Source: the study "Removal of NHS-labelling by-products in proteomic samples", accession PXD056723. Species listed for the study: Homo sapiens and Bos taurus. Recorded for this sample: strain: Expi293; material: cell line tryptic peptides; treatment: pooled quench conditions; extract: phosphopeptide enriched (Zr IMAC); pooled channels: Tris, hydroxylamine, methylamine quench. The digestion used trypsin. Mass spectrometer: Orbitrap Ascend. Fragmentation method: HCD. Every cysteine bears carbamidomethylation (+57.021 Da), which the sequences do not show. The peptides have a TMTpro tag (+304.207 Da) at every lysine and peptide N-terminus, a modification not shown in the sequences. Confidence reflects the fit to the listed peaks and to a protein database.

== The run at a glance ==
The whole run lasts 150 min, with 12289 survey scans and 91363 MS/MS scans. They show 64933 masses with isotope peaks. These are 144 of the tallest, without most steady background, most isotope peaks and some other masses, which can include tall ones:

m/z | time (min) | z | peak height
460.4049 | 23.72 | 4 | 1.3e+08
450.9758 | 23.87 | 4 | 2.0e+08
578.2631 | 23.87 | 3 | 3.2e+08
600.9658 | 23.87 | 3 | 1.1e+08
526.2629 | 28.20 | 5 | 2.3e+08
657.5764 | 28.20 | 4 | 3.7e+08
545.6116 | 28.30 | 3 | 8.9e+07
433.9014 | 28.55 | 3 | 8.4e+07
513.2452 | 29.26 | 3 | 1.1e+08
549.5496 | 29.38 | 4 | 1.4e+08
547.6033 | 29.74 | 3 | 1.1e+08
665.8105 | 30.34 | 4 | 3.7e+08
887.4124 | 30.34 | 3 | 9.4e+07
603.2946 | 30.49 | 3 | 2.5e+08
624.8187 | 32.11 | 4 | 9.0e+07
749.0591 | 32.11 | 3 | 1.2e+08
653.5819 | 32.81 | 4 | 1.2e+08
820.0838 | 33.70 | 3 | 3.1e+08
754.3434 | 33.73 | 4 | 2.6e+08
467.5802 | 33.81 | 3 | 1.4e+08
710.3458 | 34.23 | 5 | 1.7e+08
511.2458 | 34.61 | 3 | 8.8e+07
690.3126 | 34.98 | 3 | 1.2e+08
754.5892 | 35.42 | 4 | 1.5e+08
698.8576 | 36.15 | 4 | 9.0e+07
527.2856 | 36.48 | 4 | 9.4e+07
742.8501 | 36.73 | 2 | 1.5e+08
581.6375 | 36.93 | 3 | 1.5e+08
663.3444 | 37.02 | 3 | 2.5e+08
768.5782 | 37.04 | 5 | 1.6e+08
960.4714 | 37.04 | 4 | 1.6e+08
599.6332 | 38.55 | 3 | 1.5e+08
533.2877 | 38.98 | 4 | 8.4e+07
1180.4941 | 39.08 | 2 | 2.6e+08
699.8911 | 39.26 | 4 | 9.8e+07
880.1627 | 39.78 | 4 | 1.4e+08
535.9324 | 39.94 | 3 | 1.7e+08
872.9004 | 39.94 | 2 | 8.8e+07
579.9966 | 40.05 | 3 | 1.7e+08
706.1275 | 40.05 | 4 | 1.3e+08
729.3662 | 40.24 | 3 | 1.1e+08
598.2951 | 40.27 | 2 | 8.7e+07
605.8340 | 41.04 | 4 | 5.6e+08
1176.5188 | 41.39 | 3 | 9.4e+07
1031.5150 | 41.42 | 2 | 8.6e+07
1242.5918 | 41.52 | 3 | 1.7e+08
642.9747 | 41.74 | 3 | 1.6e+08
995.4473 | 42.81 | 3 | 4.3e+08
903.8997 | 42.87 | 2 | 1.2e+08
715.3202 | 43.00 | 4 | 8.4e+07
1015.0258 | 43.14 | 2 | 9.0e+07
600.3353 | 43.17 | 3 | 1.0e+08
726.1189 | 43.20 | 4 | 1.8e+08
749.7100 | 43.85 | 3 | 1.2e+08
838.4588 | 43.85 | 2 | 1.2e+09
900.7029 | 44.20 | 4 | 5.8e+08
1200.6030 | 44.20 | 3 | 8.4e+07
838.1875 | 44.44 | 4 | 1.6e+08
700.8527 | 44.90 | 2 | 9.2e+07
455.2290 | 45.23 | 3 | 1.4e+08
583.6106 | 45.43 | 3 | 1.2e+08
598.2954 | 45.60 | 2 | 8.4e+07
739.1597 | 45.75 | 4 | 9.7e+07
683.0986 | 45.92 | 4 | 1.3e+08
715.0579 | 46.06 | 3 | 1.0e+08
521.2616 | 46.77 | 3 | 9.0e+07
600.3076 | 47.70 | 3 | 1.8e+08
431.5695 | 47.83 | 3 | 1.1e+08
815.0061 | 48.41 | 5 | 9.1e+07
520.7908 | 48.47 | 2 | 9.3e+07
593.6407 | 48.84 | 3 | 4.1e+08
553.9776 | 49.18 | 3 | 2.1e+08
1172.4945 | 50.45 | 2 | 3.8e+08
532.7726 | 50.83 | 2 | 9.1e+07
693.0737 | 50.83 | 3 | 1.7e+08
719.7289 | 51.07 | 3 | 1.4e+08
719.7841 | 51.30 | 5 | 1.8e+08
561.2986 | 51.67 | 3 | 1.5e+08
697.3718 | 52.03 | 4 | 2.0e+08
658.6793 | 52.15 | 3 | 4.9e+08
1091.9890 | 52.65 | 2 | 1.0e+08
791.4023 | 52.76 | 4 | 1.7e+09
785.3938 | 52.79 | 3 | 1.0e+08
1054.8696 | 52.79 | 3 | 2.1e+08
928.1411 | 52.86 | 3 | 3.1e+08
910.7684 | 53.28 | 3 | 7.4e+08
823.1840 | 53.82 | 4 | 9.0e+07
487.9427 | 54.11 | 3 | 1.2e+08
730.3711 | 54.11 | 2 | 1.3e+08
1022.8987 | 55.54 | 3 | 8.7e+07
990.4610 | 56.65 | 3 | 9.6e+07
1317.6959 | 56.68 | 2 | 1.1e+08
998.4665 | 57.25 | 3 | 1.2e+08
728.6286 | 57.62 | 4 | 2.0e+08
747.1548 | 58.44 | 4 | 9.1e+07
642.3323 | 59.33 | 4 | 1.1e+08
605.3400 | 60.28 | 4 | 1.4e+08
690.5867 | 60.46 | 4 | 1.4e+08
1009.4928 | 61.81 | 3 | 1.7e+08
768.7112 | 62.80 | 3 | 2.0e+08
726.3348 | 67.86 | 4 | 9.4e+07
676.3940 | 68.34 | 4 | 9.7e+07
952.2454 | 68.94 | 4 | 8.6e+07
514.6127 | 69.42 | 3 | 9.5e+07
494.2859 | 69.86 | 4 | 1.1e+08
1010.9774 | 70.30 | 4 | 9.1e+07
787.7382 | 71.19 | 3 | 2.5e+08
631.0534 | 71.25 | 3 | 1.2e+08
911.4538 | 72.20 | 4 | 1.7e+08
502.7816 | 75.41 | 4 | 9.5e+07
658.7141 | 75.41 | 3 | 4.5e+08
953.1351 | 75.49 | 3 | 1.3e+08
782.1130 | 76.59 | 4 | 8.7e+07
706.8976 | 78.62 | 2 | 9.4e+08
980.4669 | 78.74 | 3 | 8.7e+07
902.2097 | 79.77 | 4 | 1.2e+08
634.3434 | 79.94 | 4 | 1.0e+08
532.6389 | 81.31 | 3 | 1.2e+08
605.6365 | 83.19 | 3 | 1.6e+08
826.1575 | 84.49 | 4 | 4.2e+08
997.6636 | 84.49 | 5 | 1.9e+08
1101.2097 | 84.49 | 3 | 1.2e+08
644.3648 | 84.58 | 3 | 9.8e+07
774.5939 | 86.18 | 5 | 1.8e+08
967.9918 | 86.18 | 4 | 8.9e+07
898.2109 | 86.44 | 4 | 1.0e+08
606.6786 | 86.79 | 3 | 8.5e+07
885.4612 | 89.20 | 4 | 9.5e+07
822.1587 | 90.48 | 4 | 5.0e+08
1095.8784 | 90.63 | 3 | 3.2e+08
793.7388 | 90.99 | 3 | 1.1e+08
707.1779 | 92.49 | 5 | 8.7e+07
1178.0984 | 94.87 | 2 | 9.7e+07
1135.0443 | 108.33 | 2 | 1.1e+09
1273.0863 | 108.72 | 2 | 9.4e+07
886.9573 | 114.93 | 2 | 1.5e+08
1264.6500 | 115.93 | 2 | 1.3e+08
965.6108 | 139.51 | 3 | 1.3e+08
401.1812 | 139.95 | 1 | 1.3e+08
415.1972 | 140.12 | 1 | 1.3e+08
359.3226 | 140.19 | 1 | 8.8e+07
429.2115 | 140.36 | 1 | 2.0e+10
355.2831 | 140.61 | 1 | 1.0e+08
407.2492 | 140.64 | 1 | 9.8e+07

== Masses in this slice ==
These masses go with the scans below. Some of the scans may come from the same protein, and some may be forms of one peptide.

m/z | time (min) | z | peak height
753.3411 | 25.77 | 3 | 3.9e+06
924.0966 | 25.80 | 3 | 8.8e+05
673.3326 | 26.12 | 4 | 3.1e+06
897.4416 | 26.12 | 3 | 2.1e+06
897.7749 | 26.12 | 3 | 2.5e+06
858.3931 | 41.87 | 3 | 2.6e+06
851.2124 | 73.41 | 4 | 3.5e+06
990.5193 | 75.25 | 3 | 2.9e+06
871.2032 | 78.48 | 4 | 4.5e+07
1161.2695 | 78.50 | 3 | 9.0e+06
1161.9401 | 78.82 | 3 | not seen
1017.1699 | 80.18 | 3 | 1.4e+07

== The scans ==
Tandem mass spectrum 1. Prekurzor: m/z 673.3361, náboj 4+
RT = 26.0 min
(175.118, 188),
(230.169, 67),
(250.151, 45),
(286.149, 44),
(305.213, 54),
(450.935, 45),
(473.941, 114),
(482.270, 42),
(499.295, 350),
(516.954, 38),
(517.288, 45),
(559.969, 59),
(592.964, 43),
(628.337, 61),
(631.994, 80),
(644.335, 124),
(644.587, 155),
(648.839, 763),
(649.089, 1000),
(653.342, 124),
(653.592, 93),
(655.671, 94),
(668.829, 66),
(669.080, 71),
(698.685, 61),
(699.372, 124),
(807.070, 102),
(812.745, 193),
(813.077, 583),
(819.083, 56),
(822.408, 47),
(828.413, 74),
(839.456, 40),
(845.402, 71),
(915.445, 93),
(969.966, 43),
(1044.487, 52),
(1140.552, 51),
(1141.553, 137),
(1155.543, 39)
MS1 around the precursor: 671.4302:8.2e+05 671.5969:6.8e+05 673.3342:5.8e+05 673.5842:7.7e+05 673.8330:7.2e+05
Best candidate: KQAREES[+79.9663]EESEAEPVQR [0.99]
Explained peaks: 649.089 [precursor-H3PO4⁴⁺ isotope] | 648.839 [precursor-H3PO4⁴⁺] | 499.295 [y4] | 175.118 [y1] | 699.372 [y6] | 915.445 [y8] | 828.413 [y7] | 669.080 [precursor-NH3⁴⁺] | 668.829 [precursor-H2O⁴⁺] | 628.337 [y5] | 305.213 [cleaved tag] | 1044.487 [y9] | 450.935 [b6³⁺] | 250.151 [y4²⁺] | 286.149 [y2-NH3] | 482.270 [y4-NH3] | 839.456 [b9-H3PO4²⁺]

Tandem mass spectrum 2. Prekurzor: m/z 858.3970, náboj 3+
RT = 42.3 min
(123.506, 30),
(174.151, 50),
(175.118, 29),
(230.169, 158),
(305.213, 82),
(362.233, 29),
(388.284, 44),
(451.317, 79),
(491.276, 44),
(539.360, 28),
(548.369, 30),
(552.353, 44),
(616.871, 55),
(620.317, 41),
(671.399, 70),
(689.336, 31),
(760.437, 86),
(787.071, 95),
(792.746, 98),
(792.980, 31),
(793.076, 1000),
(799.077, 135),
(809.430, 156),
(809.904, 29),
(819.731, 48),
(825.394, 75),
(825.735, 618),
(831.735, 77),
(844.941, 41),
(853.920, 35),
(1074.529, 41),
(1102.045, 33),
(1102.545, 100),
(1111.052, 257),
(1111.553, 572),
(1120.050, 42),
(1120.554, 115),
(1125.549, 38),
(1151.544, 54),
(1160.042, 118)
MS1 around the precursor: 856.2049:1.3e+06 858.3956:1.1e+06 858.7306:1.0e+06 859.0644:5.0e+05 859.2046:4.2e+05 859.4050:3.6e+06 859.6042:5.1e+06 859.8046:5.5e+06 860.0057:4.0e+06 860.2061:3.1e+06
Best candidate: GEES[+79.9663]S[+79.9663]EEEEKGYK [0.99]
Explained peaks: 825.735 [precursor-H3PO4³⁺] | 305.213 [cleaved tag] | 451.317 [y1] | 671.399 [y3] | 616.871 [y5²⁺] | 552.353 [y4²⁺] | 491.276 [b2] | 620.317 [b3] | 844.941 [y9-H3PO4²⁺] | 689.336 [b4-H3PO4] | 362.233 [b1]

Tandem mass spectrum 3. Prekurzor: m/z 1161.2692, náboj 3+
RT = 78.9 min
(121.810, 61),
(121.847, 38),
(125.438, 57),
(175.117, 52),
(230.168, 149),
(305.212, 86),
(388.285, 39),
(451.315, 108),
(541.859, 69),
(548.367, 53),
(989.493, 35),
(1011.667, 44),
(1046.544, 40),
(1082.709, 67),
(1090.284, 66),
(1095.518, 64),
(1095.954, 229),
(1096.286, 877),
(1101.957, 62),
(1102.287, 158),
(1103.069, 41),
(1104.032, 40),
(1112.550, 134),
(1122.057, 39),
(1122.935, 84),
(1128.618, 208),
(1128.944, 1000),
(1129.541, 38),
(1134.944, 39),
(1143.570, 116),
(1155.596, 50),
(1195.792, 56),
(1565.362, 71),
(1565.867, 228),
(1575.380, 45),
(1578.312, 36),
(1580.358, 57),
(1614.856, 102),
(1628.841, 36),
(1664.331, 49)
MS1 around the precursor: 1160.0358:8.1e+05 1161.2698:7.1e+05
Best candidate: SLKES[+79.9663]EQES[+79.9663]EEEILAQKK [0.25]; else S[+79.9663]LKESEQES[+79.9663]EEEILAQKK [0.15]; else S[+79.9663]LKES[+79.9663]EQESEEEILAQKK [0.15]; else none of these [0.45]
The peaks do not settle the modification site.
Explained peaks (best match): 1128.618 [precursor-H3PO4³⁺] | 451.315 [y1] | 305.212 [cleaved tag] | 541.859 [y4²⁺] | 1082.709 [y4] | 1195.792 [y5] | 1155.596 [precursor-NH3³⁺] | 1011.667 [y3]

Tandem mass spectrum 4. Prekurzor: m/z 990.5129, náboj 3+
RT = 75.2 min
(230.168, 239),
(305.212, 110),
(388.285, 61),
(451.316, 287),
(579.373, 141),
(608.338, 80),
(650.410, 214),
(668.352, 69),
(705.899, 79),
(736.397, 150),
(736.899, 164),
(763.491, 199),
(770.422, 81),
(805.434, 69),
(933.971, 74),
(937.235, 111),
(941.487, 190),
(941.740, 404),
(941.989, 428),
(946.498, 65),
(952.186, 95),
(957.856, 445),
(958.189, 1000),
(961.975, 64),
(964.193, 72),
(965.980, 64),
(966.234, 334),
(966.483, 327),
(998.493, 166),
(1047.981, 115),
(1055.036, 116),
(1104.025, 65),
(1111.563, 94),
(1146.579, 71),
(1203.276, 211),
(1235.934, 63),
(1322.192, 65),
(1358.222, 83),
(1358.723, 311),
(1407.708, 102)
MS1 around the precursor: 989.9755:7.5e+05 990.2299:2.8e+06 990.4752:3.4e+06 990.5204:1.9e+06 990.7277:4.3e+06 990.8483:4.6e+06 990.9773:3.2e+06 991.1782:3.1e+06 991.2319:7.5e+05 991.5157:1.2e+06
Best candidate: SLKESEQES[+79.9663]EEEILAQK [0.98]
Explained peaks: 958.189 [precursor-H3PO4³⁺ isotope] | 957.856 [precursor-H3PO4³⁺] | 451.316 [y1] | 650.410 [y3] | 763.491 [y4] | 998.493 [b12-H3PO4²⁺] | 579.373 [y2] | 1055.036 [b13-H3PO4²⁺] | 305.212 [cleaved tag] | 770.422 [b8²⁺] | 705.899 [b7²⁺] | 933.971 [b11-H3PO4²⁺] | 1104.025 [b13²⁺]

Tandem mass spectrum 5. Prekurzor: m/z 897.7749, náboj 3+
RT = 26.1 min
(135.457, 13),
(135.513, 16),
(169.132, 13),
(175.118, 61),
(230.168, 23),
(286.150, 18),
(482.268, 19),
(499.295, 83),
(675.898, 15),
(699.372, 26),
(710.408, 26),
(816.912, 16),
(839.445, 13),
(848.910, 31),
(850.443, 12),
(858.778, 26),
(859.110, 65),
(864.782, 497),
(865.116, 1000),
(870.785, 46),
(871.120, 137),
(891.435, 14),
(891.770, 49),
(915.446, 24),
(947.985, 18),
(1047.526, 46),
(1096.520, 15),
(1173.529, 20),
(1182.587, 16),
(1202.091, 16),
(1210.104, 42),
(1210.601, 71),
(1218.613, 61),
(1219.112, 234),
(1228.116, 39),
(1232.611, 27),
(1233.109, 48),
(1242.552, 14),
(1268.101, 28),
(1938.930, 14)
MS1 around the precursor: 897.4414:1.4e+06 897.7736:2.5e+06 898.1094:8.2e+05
Best candidate: KQAREES[+79.9663]EESEAEPVQR at M+1 [0.90]
Explained peaks: 865.116 [precursor-H3PO4³⁺ isotope] | 864.782 [precursor-H3PO4³⁺] | 499.295 [y4] | 175.118 [y1] | 891.770 [precursor-NH3³⁺] | 1047.526 [b13-H3PO4²⁺] | 699.372 [y6] | 710.408 [b7-H3PO4²⁺] | 915.446 [y8] | 1173.529 [y10] | 482.268 [y4-NH3] | 286.150 [y2-NH3] | 1096.520 [b13²⁺] | 675.898 [b6²⁺] | 891.435 [precursor-H2O³⁺] | 1242.552 [y11-H3PO4] | 839.445 [b9-H3PO4²⁺]

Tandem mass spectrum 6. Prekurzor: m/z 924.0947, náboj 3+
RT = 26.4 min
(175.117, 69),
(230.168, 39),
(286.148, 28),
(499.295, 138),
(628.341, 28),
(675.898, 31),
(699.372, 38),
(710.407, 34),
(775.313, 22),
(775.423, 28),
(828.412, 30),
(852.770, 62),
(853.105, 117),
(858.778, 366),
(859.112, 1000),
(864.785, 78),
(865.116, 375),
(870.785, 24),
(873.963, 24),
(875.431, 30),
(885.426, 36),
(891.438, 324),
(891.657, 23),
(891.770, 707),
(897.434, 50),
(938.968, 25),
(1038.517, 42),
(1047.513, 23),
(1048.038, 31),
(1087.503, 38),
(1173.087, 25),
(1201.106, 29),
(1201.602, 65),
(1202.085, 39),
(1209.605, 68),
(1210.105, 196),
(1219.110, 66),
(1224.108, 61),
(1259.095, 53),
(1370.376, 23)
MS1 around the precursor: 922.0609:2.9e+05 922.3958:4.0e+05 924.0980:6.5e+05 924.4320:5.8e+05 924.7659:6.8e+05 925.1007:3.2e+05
Against scan 1, the neutral mass is about 79.95 Da heavier. Recurring here: scan 1's y1, y4, y5, y6 and y7.
Best candidate: KQAREES[+79.9663]EES[+79.9663]EAEPVQR [0.99]
Explained peaks: 891.770 [precursor-H3PO4³⁺ isotope] | 891.438 [precursor-H3PO4³⁺] | 499.295 [y4] | 175.117 [y1] | 897.434 [y8-H3PO4] | 1087.503 [b13-H3PO4²⁺] | 699.372 [y6] | 710.407 [b7-H3PO4²⁺] | 675.898 [b6²⁺] | 828.412 [y7] | 628.341 [y5] | 286.148 [y2-NH3]

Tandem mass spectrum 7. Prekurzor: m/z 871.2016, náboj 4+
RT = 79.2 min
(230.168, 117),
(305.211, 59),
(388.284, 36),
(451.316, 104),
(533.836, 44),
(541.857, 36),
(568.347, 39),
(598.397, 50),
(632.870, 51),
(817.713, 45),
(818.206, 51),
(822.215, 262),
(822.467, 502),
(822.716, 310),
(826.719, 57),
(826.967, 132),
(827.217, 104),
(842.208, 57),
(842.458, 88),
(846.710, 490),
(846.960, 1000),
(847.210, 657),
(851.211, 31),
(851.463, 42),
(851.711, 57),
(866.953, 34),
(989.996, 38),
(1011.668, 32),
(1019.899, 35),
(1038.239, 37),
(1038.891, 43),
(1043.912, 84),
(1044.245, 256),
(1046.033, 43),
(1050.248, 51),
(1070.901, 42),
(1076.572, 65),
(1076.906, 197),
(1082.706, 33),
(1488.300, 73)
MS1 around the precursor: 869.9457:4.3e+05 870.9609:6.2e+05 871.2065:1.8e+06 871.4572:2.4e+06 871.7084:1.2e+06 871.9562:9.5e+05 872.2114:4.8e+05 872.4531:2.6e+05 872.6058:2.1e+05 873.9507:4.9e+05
Best candidate: SLKES[+79.9663]EQES[+79.9663]EEEILAQKK [0.80]; else S[+79.9663]LKESEQES[+79.9663]EEEILAQKK [0.10]
The peaks do not settle the modification site.
Explained peaks (best match): 846.960 [precursor-H3PO4⁴⁺ isotope] | 847.210 [precursor-H3PO4⁴⁺ 2nd isotope] | 846.710 [precursor-H3PO4⁴⁺] | 451.316 [y1] | 305.211 [cleaved tag] | 632.870 [b6-H3PO4²⁺] | 598.397 [y5²⁺] | 533.836 [b4²⁺] | 568.347 [b5-H3PO4²⁺] | 541.857 [y4²⁺] | 866.953 [precursor-NH3⁴⁺] | 1082.706 [y4] | 1011.668 [y3]

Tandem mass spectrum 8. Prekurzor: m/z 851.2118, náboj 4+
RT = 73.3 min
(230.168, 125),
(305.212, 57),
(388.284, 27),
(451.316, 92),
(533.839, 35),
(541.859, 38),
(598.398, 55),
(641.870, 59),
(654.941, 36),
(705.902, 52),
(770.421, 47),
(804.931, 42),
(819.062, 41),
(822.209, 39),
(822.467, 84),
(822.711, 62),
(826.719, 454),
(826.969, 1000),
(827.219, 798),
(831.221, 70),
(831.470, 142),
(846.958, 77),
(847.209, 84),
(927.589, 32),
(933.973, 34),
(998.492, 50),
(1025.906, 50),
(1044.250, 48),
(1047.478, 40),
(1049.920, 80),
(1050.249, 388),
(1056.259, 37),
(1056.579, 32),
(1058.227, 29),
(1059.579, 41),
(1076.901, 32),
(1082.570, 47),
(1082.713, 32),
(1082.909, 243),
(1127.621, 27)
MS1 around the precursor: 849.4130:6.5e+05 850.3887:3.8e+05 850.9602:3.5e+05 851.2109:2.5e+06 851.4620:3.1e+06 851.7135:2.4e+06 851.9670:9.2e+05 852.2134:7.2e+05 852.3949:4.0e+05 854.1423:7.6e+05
Compared with scan 4, this peptide measures about 432.30 Da heavier. The peaks in common include scan 4's b7²⁺, b8²⁺ and y1. Moved by the same mass: that scan's y3 to 1082.713 (y4 here).
Best candidate: SLKESEQES[+79.9663]EEEILAQKK [0.99]
Explained peaks: 826.969 [precursor-H3PO4⁴⁺ isotope] | 827.219 [precursor-H3PO4⁴⁺ 2nd isotope] | 826.719 [precursor-H3PO4⁴⁺] | 451.316 [y1] | 847.209 [precursor-NH3⁴⁺ isotope] | 846.958 [precursor-NH3⁴⁺] | 641.870 [b6²⁺] | 305.212 [cleaved tag] | 598.398 [y5²⁺] | 705.902 [b7²⁺] | 998.492 [b12-H3PO4²⁺] | 770.421 [b8²⁺] | 804.931 [b9-H3PO4²⁺] | 1047.478 [b12²⁺] | 541.859 [y4²⁺] | 654.941 [y6²⁺] | 533.839 [b4²⁺] | 933.973 [b11-H3PO4²⁺] | 1082.713 [y4]

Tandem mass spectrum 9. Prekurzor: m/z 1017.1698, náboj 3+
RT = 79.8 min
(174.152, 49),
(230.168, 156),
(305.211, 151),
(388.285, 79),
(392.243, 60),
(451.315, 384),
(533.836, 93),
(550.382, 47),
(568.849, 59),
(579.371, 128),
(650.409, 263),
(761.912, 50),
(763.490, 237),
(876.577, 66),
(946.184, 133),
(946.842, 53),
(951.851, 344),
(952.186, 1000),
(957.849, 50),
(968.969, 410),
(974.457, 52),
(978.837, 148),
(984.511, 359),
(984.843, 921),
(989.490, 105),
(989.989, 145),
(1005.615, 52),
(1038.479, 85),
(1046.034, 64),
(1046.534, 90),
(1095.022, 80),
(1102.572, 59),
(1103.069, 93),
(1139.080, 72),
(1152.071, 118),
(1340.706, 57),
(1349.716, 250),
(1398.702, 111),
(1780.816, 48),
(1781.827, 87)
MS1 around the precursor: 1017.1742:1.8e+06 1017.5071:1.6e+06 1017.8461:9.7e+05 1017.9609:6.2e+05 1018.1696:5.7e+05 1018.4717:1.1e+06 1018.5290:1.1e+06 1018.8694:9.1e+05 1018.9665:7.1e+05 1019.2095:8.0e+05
Relative to scan 4, the neutral mass is about 79.97 Da heavier. Recurring here: scan 4's y1, y2, y3 and y4.
Best candidate: SLKES[+79.9663]EQES[+79.9663]EEEILAQK [0.98]
Explained peaks: 984.843 [precursor-H3PO4³⁺ isotope] | 451.315 [y1] | 984.511 [precursor-H3PO4³⁺] | 650.409 [y3] | 763.490 [y4] | 305.211 [cleaved tag] | 579.371 [y2] | 533.836 [b4²⁺] | 1038.479 [b12-H3PO4²⁺] | 1095.022 [b13-H3PO4²⁺] | 876.577 [y5] | 392.243 [b1] | 1005.615 [y6]

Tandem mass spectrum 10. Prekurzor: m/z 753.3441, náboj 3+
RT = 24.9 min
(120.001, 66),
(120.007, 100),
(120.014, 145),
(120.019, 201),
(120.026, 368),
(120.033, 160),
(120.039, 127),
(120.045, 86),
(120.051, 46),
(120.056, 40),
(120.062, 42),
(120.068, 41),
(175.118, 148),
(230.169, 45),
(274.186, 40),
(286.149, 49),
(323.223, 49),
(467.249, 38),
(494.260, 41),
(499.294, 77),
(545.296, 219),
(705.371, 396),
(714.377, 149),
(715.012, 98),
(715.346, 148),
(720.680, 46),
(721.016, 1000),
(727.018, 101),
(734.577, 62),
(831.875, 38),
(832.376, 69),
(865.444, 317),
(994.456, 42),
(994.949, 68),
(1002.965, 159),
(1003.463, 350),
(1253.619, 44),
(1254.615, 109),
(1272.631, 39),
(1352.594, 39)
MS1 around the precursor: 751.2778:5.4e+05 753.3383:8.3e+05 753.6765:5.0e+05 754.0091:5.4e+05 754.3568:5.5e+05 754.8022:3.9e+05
Best candidate: QAREES[+79.9663]EESEAEPVQR [0.50]; else QAREESEES[+79.9663]EAEPVQR [0.10]; else none of these [0.40]
The peaks do not settle the modification site.
Explained peaks (best match): 175.118 [y1] | 499.294 [y4] | 286.149 [y2-NH3] | 720.680 [precursor-H3PO4³⁺] | 494.260 [b6-H3PO4²⁺]

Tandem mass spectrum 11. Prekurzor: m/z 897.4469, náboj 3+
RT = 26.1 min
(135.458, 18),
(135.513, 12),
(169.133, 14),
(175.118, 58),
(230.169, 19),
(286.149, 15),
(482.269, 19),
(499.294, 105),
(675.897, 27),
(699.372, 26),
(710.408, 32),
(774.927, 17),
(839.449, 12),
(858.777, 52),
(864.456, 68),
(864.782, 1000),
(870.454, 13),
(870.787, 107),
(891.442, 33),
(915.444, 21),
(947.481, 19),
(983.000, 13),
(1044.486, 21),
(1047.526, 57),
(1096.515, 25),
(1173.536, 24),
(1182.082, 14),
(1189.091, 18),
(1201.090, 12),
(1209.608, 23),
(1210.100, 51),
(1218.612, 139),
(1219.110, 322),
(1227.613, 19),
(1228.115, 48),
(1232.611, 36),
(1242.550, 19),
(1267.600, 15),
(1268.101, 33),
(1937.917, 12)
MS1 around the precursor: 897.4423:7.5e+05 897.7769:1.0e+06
The same neutral mass as scan 1, in a different charge state and at about the same time. Shared peaks include that scan's y1, y4, y6, y8 and y9.
Best candidate: KQAREES[+79.9663]EESEAEPVQR [0.99]
Explained peaks: 864.782 [precursor-H3PO4³⁺] | 499.294 [y4] | 175.118 [y1] | 1047.526 [b13-H3PO4²⁺] | 1210.100 [b16-H3PO4²⁺ isotope] | 891.442 [precursor-H2O³⁺] | 710.408 [b7-H3PO4²⁺] | 675.897 [b6²⁺] | 699.372 [y6] | 1096.515 [b13²⁺] | 1173.536 [y10] | 1209.608 [b16-H3PO4²⁺] | 1044.486 [y9] | 915.444 [y8] | 1242.550 [y11-H3PO4] | 482.269 [y4-NH3] | 947.481 [b11-H3PO4²⁺] | 774.927 [b8-H3PO4²⁺] | 286.149 [y2-NH3] | 983.000 [b12-H3PO4²⁺] | 839.449 [b9-H3PO4²⁺]

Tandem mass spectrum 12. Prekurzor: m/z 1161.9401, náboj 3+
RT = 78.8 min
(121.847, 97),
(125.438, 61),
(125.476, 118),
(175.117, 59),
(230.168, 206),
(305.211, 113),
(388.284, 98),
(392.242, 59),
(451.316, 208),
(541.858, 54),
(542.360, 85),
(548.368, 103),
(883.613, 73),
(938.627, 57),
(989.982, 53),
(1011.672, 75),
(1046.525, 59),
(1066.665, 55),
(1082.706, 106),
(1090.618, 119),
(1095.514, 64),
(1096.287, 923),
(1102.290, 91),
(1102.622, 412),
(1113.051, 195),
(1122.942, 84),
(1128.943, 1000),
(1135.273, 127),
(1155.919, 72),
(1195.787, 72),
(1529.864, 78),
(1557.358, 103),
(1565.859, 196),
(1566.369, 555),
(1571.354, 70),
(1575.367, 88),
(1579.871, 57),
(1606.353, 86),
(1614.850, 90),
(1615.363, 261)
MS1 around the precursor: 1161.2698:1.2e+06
Best candidate: SLKES[+79.9663]EQES[+79.9663]EEEILAQKK at M+2 [0.85]; else none of these [0.15]
Explained peaks: 451.316 [y1] | 305.211 [cleaved tag] | 1082.706 [y4] | 542.360 [y4²⁺ isotope] | 1011.672 [y3] | 883.613 [y2] | 1195.787 [y5] | 392.242 [b1] | 1066.665 [b4] | 541.858 [y4²⁺]

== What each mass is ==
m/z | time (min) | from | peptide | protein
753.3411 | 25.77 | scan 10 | QAREES[+79.9663]EESEAEPVQR (only a guess) | HIRIP3, if the peptide is right
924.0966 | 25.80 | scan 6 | KQAREES[+79.9663]EES[+79.9663]EAEPVQR | HIRIP3
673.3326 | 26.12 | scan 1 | KQAREES[+79.9663]EESEAEPVQR | HIRIP3
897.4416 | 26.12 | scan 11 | KQAREES[+79.9663]EESEAEPVQR | HIRIP3
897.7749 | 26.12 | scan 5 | KQAREES[+79.9663]EESEAEPVQR at M+1 | HIRIP3
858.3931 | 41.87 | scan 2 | GEES[+79.9663]S[+79.9663]EEEEKGYK | HIRIP3
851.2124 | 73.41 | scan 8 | SLKESEQES[+79.9663]EEEILAQKK | HIRIP3
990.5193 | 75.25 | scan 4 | SLKESEQES[+79.9663]EEEILAQK | HIRIP3
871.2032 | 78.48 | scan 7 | SLKES[+79.9663]EQES[+79.9663]EEEILAQKK (site uncertain) | HIRIP3
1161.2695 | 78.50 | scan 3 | SLKES[+79.9663]EQES[+79.9663]EEEILAQKK (only a guess) | HIRIP3, if the peptide is right
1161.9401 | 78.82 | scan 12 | SLKES[+79.9663]EQES[+79.9663]EEEILAQKK at M+2 | HIRIP3
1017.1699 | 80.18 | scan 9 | SLKES[+79.9663]EQES[+79.9663]EEEILAQK | HIRIP3

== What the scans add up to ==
- Scans 1, 2, 4, 5, 6, 7, 8, 9, 11 and 12: 4 peptides of HIRA-interacting protein 3 (HIRIP3, Q9BW71). These scans cover residues 156-168, 190-206 and 219-236 of its 556 residues. Scans 3 and 10 may belong here too.